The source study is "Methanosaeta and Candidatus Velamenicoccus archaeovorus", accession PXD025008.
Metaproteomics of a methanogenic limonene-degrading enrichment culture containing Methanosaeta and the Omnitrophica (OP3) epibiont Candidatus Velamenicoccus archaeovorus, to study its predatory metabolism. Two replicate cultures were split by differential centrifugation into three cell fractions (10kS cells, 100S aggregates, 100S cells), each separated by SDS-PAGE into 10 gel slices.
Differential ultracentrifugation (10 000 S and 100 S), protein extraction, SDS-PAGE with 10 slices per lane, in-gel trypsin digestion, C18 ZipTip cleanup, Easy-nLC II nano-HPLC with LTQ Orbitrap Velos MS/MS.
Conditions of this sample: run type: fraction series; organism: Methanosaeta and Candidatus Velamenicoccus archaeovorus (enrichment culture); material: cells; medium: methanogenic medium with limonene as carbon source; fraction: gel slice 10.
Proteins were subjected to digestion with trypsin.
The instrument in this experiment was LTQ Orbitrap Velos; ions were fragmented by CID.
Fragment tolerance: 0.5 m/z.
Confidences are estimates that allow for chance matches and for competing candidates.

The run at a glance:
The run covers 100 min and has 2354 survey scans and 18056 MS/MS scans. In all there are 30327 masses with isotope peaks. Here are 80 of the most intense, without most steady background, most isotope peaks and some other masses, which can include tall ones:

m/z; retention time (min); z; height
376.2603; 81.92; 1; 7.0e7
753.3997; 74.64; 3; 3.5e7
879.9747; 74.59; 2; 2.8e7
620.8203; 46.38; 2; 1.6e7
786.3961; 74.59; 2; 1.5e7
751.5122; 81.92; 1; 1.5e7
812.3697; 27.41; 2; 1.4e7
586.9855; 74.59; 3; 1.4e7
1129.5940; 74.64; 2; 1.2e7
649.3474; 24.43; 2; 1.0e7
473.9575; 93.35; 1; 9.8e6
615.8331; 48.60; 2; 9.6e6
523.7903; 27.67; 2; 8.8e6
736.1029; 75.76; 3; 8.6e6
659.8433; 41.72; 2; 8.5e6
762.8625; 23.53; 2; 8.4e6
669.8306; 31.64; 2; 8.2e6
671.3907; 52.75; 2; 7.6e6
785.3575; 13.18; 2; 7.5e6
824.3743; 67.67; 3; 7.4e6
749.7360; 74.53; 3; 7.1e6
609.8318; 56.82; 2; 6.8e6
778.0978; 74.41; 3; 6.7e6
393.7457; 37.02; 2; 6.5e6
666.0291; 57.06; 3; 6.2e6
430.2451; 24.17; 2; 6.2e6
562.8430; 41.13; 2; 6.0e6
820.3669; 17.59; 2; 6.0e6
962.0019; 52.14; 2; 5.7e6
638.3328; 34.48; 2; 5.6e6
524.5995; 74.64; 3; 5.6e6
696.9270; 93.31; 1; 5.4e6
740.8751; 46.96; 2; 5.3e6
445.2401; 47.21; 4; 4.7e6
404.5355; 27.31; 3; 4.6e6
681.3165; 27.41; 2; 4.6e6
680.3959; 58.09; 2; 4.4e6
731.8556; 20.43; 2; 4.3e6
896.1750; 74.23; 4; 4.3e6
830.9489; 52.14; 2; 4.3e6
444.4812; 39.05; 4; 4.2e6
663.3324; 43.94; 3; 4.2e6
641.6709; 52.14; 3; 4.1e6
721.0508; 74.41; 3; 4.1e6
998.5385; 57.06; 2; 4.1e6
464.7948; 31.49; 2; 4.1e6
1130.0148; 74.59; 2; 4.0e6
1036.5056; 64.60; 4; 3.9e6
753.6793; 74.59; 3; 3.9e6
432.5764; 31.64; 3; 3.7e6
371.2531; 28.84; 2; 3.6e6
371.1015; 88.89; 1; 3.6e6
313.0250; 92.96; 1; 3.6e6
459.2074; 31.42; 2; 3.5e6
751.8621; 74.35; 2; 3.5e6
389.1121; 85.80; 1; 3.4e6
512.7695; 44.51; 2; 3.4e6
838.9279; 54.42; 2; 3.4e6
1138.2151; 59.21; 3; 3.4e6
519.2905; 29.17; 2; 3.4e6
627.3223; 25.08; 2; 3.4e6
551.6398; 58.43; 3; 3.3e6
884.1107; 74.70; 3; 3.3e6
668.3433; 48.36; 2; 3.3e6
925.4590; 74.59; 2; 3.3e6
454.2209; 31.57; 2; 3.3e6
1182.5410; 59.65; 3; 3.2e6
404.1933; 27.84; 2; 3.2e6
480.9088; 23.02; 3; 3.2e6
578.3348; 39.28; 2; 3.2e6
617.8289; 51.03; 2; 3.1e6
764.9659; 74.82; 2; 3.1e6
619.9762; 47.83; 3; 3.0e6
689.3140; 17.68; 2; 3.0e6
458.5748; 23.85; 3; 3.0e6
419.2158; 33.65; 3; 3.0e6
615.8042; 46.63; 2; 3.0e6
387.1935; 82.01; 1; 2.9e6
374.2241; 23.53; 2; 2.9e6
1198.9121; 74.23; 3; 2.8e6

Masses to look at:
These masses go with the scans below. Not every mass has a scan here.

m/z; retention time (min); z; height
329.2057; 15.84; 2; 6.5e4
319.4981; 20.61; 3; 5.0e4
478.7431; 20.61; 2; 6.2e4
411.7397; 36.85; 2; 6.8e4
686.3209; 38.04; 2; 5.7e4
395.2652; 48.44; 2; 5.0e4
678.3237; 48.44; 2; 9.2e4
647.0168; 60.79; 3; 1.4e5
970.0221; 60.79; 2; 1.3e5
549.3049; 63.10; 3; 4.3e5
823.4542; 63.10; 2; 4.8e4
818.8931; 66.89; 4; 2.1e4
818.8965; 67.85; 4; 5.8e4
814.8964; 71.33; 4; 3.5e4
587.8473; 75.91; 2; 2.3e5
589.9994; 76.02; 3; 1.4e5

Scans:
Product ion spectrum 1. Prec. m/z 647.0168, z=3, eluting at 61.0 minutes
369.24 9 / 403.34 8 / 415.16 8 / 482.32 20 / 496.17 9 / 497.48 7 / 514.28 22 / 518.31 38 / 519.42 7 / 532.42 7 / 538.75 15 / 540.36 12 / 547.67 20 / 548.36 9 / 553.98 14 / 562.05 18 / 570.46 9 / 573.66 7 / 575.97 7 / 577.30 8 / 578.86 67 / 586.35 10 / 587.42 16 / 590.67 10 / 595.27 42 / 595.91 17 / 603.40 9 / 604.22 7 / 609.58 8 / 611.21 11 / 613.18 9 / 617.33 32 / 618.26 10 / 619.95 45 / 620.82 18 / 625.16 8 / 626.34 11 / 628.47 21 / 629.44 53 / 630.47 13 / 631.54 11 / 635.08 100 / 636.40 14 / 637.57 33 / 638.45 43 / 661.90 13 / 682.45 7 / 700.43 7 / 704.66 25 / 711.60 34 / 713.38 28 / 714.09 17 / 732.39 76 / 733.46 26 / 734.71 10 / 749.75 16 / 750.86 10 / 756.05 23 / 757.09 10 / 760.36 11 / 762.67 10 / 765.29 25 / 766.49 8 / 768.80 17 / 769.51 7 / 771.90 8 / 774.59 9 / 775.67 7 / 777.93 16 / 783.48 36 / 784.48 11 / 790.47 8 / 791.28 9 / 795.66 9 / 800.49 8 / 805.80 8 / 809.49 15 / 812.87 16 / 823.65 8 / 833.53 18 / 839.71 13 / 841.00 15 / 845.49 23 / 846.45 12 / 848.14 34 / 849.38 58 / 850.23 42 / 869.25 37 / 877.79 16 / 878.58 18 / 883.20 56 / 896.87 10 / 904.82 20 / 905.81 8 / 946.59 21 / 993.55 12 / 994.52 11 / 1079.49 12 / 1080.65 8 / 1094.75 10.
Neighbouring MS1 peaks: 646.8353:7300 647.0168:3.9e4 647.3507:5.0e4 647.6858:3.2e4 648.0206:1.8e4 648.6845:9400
Plausible peptides:
1. IASIEPATPLTLDVDEVR | 99%
Fragment matches: y3 = 403.34, b10++ = 497.48, b5 = 514.28, y4 = 518.31, y4 isotope = 519.42, y10++ = 578.86, y5 = 617.33, y5 isotope = 618.26, y11++ = 629.44, b13++ = 661.90, b7 = 682.45, b14++ = 711.60, y13++ = 713.38, y6 = 732.39, y6 isotope = 733.46, y14++ = 777.93, b8 = 783.48, b8 isotope = 784.48, b16++ = 833.53, y7 = 845.49, y7 isotope = 846.45, b17++ = 883.20, y8 = 946.59, b10 = 993.55

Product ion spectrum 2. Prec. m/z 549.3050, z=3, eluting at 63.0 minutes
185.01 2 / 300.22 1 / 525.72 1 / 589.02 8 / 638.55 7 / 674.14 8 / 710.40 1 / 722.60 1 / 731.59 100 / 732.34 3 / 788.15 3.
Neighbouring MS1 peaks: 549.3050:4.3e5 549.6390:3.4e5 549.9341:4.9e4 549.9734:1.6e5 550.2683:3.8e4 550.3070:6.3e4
Plausible peptides:
1. ALDAVVESVLATSKDK | 90%
Fragment matches: b2 = 185.01, b3 = 300.22, y11++ = 589.02, y12++ = 638.55, y13++ = 674.14, y14++ = 731.59, y15++ = 788.15

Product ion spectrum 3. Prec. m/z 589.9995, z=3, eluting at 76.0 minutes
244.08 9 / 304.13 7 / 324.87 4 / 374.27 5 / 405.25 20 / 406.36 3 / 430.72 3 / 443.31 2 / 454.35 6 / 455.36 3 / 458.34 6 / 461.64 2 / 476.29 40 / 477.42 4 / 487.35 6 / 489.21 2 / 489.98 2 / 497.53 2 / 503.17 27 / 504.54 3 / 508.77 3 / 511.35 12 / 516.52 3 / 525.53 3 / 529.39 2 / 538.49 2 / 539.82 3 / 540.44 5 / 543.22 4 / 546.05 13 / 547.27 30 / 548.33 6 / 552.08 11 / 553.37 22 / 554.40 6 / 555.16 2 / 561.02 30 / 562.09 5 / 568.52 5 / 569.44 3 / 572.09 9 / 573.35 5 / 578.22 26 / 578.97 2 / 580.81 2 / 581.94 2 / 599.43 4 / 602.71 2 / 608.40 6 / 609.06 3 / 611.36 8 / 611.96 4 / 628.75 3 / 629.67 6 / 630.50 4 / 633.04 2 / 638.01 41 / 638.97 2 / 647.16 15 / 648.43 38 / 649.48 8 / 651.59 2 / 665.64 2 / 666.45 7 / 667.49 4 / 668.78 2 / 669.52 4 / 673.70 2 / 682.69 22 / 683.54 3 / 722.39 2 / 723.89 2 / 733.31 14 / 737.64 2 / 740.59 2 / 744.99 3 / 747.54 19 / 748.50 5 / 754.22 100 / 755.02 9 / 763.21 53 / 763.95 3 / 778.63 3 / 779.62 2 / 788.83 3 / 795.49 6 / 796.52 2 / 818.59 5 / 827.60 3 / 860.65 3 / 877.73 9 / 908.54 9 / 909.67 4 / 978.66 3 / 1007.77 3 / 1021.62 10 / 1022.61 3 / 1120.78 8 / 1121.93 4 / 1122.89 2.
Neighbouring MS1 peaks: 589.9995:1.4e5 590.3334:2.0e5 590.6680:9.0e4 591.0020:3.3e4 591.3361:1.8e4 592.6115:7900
Plausible peptides:
1. GGEPLVLELLVTAATER | 99%
Fragment matches: b3 = 244.08, y2 = 304.13, y3 = 405.25, y3 isotope = 406.36, b5 = 454.35, y4 = 476.29, y4 isotope = 477.42, y9++ = 487.35, b10++ = 511.35, y5 = 547.27, y5 isotope = 548.33, y10++ or b11-H2O++ = 552.08, b6 = 553.37, b6 isotope = 554.40, b11++ = 561.02, y11++ = 608.40, b12++ = 611.36, b13-H2O++ = 638.01, b13++ = 647.16, y6 = 648.43, y6 isotope = 649.48, b7 = 666.45, b7 isotope = 667.49, b14++ = 682.69, b15++ = 733.31, y7 = 747.54, y7 isotope = 748.50, y14-H2O++ = 754.22, y14++ = 763.21, b8 = 795.49, b8 isotope = 796.52, y15++ = 827.60, b9 = 908.54, b9 isotope = 909.67, b10 = 1021.62, b10 isotope = 1022.61, b11 = 1120.78, b11 isotope = 1121.93

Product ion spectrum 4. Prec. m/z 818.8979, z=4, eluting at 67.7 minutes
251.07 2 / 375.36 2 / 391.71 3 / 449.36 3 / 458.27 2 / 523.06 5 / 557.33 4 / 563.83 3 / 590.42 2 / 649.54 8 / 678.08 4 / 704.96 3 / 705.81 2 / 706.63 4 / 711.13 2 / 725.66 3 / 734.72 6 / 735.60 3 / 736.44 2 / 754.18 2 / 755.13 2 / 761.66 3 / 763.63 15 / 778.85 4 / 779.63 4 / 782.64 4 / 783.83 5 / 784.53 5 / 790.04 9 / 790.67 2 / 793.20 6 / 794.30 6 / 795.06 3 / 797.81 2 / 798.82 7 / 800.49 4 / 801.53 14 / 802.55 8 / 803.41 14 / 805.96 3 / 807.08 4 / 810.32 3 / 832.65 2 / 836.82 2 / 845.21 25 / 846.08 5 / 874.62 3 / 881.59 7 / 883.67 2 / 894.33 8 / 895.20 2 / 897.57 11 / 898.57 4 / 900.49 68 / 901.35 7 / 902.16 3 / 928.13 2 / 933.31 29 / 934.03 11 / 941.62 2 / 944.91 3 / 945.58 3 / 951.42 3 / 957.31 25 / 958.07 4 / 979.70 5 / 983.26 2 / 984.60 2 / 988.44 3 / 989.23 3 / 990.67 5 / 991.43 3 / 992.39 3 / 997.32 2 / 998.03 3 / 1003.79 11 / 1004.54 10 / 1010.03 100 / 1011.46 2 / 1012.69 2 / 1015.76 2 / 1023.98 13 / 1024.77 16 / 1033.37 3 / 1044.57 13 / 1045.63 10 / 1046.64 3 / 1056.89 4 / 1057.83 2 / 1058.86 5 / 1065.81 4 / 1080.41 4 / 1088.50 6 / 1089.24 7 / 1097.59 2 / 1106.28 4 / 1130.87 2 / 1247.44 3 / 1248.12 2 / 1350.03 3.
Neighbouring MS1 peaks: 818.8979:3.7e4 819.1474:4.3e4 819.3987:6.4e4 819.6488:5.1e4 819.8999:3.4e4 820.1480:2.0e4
Plausible peptides:
1. VM[Oxidation]GTAVGFSFFSHSIYGGGGPGVFN[Deamidated]GNHVVTR | 95%
Fragment matches: y3 = 375.36, b5-H2O = 458.27, y12++ = 649.54, y16++ = 763.63, y23+++ = 803.41, y17++ = 845.21, y8 = 897.57, y8 isotope = 898.57, y26+++ = 900.49, y27+++ = 933.31, b28+++ = 934.03, y20-H2O++ = 1004.54, y9 = 1044.57, y9 isotope = 1045.63

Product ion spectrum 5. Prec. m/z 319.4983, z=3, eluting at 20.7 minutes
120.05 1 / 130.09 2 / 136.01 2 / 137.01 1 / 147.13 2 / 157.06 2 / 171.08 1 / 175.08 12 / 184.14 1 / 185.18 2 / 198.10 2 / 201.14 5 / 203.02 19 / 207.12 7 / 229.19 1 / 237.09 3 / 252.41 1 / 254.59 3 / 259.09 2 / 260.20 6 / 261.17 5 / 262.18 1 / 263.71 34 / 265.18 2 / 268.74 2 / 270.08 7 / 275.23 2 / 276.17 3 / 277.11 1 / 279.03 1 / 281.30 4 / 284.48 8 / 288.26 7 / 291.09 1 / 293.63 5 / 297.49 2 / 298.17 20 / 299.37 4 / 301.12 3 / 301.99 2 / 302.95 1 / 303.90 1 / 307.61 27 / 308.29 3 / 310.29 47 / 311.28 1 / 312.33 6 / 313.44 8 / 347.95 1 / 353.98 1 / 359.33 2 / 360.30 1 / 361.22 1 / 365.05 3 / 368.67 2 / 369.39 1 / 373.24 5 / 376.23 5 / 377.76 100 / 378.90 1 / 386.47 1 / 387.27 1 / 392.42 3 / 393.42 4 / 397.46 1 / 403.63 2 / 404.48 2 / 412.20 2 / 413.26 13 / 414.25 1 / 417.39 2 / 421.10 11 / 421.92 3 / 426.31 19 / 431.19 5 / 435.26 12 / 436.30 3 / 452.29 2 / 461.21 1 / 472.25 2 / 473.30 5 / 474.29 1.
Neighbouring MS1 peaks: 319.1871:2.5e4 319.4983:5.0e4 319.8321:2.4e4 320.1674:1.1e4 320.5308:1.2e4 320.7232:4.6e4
Plausible peptides:
1. DSLDIHTR | 99%
Fragment matches: y1 = 175.08, b2 = 203.02, y4++ = 263.71, y2 = 276.17, b3-H2O = 298.17, y6++ = 377.76, y3 = 413.26, y3 isotope = 414.25, y7++ = 421.10, b4 = 431.19

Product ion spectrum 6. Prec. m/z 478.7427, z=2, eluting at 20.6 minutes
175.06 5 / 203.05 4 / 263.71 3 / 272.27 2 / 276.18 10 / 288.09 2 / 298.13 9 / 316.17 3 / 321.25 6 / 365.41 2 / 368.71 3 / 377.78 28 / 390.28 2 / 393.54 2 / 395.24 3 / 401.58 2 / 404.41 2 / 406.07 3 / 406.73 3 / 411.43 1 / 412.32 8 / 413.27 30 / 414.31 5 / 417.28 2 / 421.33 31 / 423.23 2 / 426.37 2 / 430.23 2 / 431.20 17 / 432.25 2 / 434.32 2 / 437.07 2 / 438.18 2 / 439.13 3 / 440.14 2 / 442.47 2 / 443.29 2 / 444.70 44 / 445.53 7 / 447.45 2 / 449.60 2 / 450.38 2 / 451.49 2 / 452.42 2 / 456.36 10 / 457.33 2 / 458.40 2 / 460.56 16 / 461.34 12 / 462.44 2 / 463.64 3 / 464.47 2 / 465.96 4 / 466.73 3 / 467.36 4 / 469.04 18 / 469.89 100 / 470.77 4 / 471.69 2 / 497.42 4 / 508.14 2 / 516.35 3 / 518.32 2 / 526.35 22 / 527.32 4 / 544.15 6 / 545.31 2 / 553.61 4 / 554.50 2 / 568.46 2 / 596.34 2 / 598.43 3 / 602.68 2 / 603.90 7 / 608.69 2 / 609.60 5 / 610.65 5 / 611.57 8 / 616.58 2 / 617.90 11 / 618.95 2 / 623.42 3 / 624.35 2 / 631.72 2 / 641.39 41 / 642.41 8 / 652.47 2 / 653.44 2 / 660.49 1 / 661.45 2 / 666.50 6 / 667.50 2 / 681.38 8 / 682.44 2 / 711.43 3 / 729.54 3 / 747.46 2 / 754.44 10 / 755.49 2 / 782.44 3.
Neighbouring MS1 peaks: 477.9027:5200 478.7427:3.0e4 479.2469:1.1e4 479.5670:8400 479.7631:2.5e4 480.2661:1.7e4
The same neutral mass as scan 5, at another charge and at about the same time. Shared peaks include scan 5's b2, b4, y2, y3, y6++ and y7++.
Plausible peptides:
1. DSLDIHTR | 99%
Fragment matches: b2 = 203.05, y2 = 276.18, a3 = 288.09, b3-H2O = 298.13, b3 = 316.17, y6++ = 377.78, y3-H2O = 395.24, y7-H2O++ = 412.32, y3 = 413.27, y3 isotope = 414.31, y7++ = 421.33, b4 = 431.20, b4 isotope = 432.25, precursor-H2O++ = 469.89, y4 = 526.35, y4 isotope = 527.32, y5-H2O = 623.42, y5 = 641.39, y5 isotope = 642.41, b6 = 681.38, b6 isotope = 682.44, y6 = 754.44, y6 isotope = 755.49, b7 = 782.44

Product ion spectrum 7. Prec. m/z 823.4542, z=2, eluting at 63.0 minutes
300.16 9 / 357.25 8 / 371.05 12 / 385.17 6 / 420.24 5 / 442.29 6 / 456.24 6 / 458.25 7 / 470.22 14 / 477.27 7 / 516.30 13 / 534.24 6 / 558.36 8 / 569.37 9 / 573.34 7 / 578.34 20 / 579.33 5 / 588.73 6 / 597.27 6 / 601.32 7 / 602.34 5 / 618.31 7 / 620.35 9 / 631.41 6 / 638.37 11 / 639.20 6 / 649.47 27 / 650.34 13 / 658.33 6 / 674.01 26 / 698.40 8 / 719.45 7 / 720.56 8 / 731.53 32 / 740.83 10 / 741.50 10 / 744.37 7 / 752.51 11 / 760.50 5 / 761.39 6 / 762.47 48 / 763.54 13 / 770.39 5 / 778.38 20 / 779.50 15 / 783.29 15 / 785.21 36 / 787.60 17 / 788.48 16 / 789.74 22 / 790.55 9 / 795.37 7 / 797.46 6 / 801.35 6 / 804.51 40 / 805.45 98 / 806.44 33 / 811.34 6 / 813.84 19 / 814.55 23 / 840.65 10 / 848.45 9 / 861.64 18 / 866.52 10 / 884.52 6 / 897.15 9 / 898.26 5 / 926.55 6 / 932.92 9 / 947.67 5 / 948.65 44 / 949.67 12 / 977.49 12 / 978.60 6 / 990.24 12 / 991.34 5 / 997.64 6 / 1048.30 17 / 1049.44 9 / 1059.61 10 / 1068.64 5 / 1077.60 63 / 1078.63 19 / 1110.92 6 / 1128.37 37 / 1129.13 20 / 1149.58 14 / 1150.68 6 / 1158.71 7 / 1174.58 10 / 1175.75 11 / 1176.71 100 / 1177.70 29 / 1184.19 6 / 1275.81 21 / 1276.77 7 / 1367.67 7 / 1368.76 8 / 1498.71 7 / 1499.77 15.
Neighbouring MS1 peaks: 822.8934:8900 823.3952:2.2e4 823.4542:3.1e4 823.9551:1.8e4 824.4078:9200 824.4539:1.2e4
Same neutral mass as scan 2, in a different charge state and at about the same time. Shared peaks include scan 2's b3, y12++, y13++ and y14++.
Plausible peptides:
1. ALDAVVESVLATSKDK | 99%
Fragment matches: b3 = 300.16, a5 = 442.29, b5 = 470.22, y4 = 477.27, b6 = 569.37, y5 = 578.34, y5 isotope = 579.33, y6-H2O = 631.41, y12++ = 638.37, y6 = 649.47, y6 isotope = 650.34, y13++ = 674.01, b7 = 698.40, y14++ = 731.53, y7 = 762.47, y7 isotope = 763.54, precursor-H2O++ = 814.55, y8 = 861.64, b9-H2O = 866.52, b9 = 884.52, y9 = 948.65, y9 isotope = 949.67, b10 = 997.64, y10-H2O = 1059.61, b11 = 1068.64, y10 = 1077.60, y10 isotope = 1078.63, y11-H2O = 1158.71, y11 = 1176.71, y11 isotope = 1177.70, y12 = 1275.81, y12 isotope = 1276.77, b15 = 1499.77

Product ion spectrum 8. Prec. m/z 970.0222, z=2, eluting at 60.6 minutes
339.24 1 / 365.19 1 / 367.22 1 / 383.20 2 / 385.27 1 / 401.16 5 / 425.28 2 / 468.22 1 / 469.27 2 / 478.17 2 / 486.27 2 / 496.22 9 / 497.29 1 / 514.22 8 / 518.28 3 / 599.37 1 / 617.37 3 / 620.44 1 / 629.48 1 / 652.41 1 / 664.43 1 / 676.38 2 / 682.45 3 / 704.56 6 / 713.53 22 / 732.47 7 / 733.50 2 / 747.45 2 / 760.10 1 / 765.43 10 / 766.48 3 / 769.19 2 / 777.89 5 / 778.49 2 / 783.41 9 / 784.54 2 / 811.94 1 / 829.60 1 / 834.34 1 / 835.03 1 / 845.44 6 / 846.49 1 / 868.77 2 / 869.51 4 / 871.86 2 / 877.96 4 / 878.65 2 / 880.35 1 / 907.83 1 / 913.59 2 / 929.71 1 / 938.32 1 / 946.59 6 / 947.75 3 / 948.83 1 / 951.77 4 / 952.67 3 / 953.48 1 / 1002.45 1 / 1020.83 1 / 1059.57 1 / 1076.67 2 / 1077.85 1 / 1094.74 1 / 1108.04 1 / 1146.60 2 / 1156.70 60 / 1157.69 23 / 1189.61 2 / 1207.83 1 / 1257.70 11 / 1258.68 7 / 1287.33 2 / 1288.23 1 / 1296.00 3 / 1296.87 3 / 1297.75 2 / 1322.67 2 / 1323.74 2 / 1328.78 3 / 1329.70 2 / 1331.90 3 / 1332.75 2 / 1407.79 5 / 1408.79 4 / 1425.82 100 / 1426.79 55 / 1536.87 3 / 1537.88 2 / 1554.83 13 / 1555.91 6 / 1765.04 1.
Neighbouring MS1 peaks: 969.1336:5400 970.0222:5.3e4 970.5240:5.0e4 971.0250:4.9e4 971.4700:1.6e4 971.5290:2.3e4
Same neutral mass as scan 1, in a different charge state and at about the same time. Shared peaks include scan 1's b8, y4, y5, y6, y7, y8, y13++ and y14++.
Plausible peptides:
1. IASIEPATPLTLDVDEVR | 99%
Fragment matches: a5 = 486.27, b5-H2O = 496.22, b5-H2O isotope = 497.29, b5 = 514.22, y4 = 518.28, y5 = 617.37, b7 = 682.45, y13-H2O++ = 704.56, y13++ = 713.53, y6 = 732.47, y6 isotope = 733.50, b8-H2O = 765.43, b8-H2O isotope = 766.48, y14++ = 777.89, b8 = 783.41, b8 isotope = 784.54, y7 = 845.44, y7 isotope = 846.49, y16++ = 877.96, y8 = 946.59, y8 isotope = 947.75, y10 = 1156.70, y10 isotope = 1157.69, b12-H2O = 1189.61, y11 = 1257.70, y11 isotope = 1258.68, y12 = 1328.78, y12 isotope = 1329.70, y13-H2O = 1407.79, y13 = 1425.82, y13 isotope = 1426.79, b15 = 1536.87, y14 = 1554.83, y14 isotope = 1555.91

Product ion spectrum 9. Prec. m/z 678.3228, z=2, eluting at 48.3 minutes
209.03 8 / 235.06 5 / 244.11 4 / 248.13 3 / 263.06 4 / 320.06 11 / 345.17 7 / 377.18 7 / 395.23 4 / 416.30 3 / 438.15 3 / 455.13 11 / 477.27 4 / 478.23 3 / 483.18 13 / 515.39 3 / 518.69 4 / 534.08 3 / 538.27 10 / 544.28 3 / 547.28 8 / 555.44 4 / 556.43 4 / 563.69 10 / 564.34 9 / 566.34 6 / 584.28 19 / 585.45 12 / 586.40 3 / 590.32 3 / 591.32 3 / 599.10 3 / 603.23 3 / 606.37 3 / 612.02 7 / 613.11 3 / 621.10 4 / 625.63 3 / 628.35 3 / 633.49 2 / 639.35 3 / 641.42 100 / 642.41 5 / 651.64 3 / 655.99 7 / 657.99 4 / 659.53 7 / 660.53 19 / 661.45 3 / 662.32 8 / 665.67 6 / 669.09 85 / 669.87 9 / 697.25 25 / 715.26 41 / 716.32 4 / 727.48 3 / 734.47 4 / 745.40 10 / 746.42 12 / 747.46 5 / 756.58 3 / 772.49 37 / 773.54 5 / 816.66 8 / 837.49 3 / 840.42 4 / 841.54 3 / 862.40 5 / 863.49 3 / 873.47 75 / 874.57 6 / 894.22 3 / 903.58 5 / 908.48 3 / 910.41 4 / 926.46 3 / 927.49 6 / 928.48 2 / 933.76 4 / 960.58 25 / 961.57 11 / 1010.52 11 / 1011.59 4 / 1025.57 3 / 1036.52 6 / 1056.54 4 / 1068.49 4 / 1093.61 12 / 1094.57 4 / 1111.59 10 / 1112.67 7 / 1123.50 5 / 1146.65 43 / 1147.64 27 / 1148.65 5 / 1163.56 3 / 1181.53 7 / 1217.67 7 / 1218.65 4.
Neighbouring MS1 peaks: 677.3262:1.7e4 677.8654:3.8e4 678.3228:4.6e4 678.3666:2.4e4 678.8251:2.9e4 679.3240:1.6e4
Plausible peptides:
1. DFGYTMPQQIR | 99%
Fragment matches: a2 = 235.06, b2 = 263.06, b3 = 320.06, y3 = 416.30, a4 = 455.13, b4 = 483.18, y9-H2O++ = 538.27, y4 = 544.28, y9++ = 547.28, b5-H2O = 566.34, b5 = 584.28, y5 = 641.42, y5 isotope = 642.41, precursor-H2O++ = 669.09, b6-H2O = 697.25, b6 = 715.26, b6 isotope = 716.32, y6 = 772.49, y6 isotope = 773.54, y7 = 873.47, y7 isotope = 874.57, y8 = 1036.52, b9 = 1068.49, y9 = 1093.61, y9 isotope = 1094.57, b10-H2O = 1163.56, b10 = 1181.53

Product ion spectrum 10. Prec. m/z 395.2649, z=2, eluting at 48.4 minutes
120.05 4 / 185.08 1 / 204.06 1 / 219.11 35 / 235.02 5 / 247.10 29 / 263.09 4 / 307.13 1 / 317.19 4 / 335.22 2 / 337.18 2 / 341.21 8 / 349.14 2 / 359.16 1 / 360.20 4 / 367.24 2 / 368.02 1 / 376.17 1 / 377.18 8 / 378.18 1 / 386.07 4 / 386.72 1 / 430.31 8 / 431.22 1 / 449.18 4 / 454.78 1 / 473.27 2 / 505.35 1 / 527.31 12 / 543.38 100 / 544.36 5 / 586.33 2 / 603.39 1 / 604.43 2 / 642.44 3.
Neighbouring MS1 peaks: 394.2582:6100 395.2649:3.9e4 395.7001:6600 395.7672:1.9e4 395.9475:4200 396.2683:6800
Plausible peptides:
1. FVLIIGK | 99%
Fragment matches: a2 = 219.11, b2 = 247.10, y3 = 317.19, b3 = 360.20, y4 = 430.31, y4 isotope = 431.22, b4 = 473.27, y5 = 543.38, y5 isotope = 544.36, y6 = 642.44

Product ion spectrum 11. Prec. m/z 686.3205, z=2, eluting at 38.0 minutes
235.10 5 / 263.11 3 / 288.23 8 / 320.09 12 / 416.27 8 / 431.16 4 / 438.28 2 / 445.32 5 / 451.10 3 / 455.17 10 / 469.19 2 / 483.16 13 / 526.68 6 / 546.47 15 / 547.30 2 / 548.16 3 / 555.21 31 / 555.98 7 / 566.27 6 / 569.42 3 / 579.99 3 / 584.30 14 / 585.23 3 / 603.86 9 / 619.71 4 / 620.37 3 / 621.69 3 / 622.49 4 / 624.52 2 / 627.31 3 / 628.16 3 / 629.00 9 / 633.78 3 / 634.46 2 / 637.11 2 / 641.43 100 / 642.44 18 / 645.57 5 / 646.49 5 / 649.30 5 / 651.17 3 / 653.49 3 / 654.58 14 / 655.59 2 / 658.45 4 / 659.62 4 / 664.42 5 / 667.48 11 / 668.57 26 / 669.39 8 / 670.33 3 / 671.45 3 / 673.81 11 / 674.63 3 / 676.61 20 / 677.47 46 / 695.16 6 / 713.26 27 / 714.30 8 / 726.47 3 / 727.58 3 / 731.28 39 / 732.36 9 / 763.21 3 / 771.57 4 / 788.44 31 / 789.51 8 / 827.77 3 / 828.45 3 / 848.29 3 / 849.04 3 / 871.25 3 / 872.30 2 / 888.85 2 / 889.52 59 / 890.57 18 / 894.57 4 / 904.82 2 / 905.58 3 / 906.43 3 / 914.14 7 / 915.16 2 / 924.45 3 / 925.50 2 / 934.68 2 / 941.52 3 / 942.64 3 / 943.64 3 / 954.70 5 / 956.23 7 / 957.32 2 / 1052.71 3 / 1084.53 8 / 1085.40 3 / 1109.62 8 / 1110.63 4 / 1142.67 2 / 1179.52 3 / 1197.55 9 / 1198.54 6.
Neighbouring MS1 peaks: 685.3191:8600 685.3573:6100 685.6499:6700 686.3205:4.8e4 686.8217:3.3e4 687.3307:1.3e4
Compared with scan 9, this peptide measures about 16.00 Da heavier. Recurring here: scan 9's b2, b3, b4, b5, y3 and y5. Shifted by that mass: scan 9's b6 to 731.28, b9 to 1084.53, b10 to 1197.55, y6 to 788.44, y7 to 889.52.
Plausible peptides:
1. DFGYTM[Oxidation]PQQIR | 99%
Fragment matches: a2 = 235.10, b2 = 263.11, y2 = 288.23, b3 = 320.09, y3 = 416.27, a4 = 455.17, b4 = 483.16, y9-H2O++ = 546.47, y9++ = 555.21, b5-H2O = 566.27, b5 = 584.30, b5 isotope = 585.23, y10++ = 629.00, y5 = 641.43, y5 isotope = 642.44, precursor-H2O++ = 677.47, b6-H2O = 713.26, b6-H2O isotope = 714.30, b6 = 731.28, b6 isotope = 732.36, y6 = 788.44, y6 isotope = 789.51, b7 = 828.45, y7 = 889.52, y7 isotope = 890.57, b9 = 1084.53, b9 isotope = 1085.40, y9 = 1109.62, y9 isotope = 1110.63, b10-H2O = 1179.52, b10 = 1197.55, b10 isotope = 1198.54

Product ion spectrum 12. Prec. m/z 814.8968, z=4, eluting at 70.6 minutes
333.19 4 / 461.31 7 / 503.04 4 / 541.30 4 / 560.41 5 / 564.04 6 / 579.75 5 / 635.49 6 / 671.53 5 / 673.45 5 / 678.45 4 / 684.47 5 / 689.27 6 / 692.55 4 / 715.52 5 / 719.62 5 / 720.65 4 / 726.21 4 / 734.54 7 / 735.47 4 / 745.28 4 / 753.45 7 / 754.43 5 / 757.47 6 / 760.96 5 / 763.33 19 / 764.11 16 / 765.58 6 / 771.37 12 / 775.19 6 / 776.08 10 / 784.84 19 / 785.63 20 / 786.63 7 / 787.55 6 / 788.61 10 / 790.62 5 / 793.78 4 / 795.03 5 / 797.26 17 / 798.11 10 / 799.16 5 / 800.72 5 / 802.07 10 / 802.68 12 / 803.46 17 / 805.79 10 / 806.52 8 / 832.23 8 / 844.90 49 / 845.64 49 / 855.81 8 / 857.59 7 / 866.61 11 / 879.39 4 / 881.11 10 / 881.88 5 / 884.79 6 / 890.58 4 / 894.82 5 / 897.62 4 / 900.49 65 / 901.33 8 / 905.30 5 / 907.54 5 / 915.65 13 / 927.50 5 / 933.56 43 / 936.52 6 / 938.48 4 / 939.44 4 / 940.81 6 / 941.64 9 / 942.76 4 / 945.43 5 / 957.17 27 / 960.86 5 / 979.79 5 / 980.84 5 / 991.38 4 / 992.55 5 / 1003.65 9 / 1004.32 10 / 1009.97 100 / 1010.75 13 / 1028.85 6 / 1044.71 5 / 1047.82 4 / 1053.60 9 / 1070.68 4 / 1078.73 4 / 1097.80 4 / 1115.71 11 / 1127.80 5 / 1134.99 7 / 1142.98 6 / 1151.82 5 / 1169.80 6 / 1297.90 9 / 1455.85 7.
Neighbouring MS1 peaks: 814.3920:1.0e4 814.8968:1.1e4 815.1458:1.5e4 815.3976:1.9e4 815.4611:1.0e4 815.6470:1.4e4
Relative to scan 4, this peptide measures about 16.00 Da lighter. Recurring here: that scan's y17++, y23+++, y26+++ and y27+++.
Plausible peptides:
1. VMGTAVGFSFFSHSIYGGGGPGVFN[Deamidated]GNHVVTR | 70%
2. VMGTAVGFSFFSHSIYGGGGPGVFNGN[Deamidated]HVVTR | 15%
The peaks do not settle the modification site.
Fragment matches, assuming the first: b6-H2O = 541.30, b8 or y16++ = 763.33, b15++ = 784.84, y23+++ = 803.46, y24+++ or b9-H2O = 832.23, y17++ = 844.90, b16++ = 866.61, y8-H2O = 879.39, y25+++ = 881.11, y26+++ = 900.49, y27+++ = 933.56, y28+++ = 957.17, y30+++ = 1009.97, y31+++ = 1053.60, y12 = 1297.90

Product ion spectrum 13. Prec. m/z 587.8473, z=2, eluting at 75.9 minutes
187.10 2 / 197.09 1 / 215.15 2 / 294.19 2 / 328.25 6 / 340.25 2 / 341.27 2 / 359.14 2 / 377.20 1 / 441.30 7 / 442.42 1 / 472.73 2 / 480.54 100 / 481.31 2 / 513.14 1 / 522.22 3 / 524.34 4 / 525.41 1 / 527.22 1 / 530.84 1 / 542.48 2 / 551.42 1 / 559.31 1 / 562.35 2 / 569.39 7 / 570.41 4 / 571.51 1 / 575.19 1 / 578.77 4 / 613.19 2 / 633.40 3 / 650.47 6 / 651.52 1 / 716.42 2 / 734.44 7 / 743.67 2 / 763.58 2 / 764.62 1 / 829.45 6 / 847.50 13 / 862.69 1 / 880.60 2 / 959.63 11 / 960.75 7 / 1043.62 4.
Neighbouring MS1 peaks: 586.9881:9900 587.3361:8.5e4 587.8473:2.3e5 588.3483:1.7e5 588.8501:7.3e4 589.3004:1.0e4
Plausible peptides:
1. VLYWATIPVL | 99%
Fragment matches: y3 = 328.25, y4 = 441.30, y4 isotope = 442.42, y5-H2O = 524.34, y5-H2O isotope = 525.41, y5 = 542.48, b4 = 562.35, b5 = 633.40, b6-H2O = 716.42, b6 = 734.44, b7-H2O = 829.45, b7 = 847.50, b9 = 1043.62

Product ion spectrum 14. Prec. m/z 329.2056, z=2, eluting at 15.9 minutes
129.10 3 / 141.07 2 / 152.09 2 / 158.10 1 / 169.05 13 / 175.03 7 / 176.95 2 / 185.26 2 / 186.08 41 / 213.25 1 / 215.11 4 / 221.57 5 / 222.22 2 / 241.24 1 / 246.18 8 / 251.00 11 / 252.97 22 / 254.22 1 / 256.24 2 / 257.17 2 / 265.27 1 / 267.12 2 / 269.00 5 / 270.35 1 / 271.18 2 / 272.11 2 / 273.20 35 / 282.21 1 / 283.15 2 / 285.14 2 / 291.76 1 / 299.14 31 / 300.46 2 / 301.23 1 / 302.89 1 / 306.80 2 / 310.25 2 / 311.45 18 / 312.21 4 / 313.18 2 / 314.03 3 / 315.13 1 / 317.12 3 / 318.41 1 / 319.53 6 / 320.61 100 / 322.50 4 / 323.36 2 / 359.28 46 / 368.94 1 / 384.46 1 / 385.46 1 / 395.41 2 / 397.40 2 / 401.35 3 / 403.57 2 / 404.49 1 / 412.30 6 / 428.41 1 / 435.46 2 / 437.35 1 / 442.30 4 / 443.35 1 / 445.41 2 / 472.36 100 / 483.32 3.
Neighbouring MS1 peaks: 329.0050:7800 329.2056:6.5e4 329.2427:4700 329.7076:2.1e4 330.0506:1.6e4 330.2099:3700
Plausible peptides:
1. GAGLIAR | 90%
Fragment matches: b2 = 129.10, b3-NH3 = 169.05, b3 = 186.08, y2 = 246.18, a4 = 271.18, b4 = 299.14, precursor-H2O++ = 320.61, y3 = 359.28, b5 = 412.30, y4 = 472.36, b6 = 483.32

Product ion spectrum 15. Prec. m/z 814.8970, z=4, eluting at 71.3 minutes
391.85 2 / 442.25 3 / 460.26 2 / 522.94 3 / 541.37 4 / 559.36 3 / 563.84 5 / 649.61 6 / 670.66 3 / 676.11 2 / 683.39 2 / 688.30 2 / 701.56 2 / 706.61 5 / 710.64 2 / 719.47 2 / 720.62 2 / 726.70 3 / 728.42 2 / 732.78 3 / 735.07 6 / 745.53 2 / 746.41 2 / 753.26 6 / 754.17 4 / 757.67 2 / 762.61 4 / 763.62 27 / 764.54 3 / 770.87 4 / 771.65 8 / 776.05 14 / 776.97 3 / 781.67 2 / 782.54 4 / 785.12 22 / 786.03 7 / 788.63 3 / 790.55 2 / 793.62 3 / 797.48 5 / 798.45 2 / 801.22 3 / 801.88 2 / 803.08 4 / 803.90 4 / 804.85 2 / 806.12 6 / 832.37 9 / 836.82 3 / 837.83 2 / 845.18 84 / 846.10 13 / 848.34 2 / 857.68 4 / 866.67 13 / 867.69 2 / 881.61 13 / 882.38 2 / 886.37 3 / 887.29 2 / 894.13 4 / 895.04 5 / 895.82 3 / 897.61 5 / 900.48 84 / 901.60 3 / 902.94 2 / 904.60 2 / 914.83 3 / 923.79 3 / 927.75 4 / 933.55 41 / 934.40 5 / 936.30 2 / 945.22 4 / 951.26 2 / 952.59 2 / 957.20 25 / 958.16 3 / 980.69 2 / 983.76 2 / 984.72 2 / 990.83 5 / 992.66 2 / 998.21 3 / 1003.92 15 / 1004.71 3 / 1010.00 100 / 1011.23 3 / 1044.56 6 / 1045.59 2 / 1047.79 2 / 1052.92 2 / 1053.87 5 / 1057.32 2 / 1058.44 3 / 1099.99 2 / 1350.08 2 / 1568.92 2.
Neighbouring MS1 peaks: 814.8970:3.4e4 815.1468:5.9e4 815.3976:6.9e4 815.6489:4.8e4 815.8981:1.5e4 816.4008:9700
Compared with scan 4, this peptide measures about 16.00 Da lighter. The peaks in common include that scan's y9, y16++, y17++, y26+++ and y27+++.
Plausible peptides:
1. VMGTAVGFSFFSHSIYGGGGPGVFN[Deamidated]GNHVVTR | 95%
Fragment matches: b5-H2O = 442.25, b5 = 460.26, b6 = 559.36, y16++ = 763.62, b15-H2O++ = 776.05, y7 = 782.54, b15++ = 785.12, b9-H2O or y24+++ = 832.37, y17++ = 845.18, b16++ = 866.67, b17++ = 895.04, y26+++ = 900.48, y27+++ = 933.55, y28+++ = 957.20, y30-H2O+++ or y30-NH3+++ = 1003.92, y9 = 1044.56, y9 isotope = 1045.59

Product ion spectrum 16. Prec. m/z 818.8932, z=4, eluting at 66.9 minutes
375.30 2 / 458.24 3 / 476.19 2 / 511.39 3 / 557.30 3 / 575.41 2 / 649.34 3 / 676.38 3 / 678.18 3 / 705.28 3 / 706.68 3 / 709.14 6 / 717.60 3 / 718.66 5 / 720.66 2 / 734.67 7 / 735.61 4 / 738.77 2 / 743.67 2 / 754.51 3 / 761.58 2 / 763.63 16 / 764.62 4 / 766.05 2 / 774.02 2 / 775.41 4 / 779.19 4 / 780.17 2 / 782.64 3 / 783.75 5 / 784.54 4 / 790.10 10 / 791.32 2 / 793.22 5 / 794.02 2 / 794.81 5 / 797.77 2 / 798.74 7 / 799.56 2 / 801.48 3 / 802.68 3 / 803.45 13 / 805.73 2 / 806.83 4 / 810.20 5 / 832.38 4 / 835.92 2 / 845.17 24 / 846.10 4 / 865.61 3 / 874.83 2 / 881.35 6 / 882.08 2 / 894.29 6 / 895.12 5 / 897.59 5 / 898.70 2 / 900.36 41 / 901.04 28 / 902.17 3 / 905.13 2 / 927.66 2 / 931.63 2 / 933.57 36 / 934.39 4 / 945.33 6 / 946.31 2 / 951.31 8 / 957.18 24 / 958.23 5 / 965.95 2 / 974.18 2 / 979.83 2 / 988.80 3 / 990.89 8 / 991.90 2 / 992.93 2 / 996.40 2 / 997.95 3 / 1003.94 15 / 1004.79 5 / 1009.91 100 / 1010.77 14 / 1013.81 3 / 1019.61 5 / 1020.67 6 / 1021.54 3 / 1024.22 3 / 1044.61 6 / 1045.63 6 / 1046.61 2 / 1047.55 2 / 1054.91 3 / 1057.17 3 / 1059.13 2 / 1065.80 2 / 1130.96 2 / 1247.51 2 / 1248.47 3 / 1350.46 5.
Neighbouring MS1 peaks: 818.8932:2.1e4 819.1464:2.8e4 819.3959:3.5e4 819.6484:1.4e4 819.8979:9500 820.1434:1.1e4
Same precursor as scan 4. Shared peaks include scan 4's y8, y9, y16++, y17++, y23+++, y26+++ and y27+++.
Plausible peptides:
1. VM[Oxidation]GTAVGFSFFSHSIYGGGGPGVFN[Deamidated]GNHVVTR | 85%
2. VM[Oxidation]GTAVGFSFFSHSIYGGGGPGVFNGN[Deamidated]HVVTR | 10%
The peaks do not settle the modification site.
Fragment matches, assuming the first: b5 = 476.19, y16++ = 763.63, y23+++ = 803.45, y17++ = 845.17, y8 = 897.59, y8 isotope = 898.70, y26+++ = 900.36, y27+++ = 933.57, y28+++ = 957.18, y29+++ = 990.89, y30+++ = 1009.91, y9 = 1044.61

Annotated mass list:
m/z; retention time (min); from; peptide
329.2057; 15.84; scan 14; GAGLIAR
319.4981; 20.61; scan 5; DSLDIHTR
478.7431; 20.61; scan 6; DSLDIHTR
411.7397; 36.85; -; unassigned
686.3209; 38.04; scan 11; DFGYTM[Oxidation]PQQIR
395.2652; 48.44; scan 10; FVLIIGK
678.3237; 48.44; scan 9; DFGYTMPQQIR
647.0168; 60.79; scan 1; IASIEPATPLTLDVDEVR
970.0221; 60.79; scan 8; IASIEPATPLTLDVDEVR
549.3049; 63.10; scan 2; ALDAVVESVLATSKDK
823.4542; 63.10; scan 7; ALDAVVESVLATSKDK
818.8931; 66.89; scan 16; VM[Oxidation]GTAVGFSFFSHSIYGGGGPGVFN[Deamidated]GNHVVTR (site uncertain)
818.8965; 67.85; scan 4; VM[Oxidation]GTAVGFSFFSHSIYGGGGPGVFN[Deamidated]GNHVVTR
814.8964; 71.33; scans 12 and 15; VMGTAVGFSFFSHSIYGGGGPGVFN[Deamidated]GNHVVTR
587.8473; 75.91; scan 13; VLYWATIPVL
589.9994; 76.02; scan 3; GGEPLVLELLVTAATER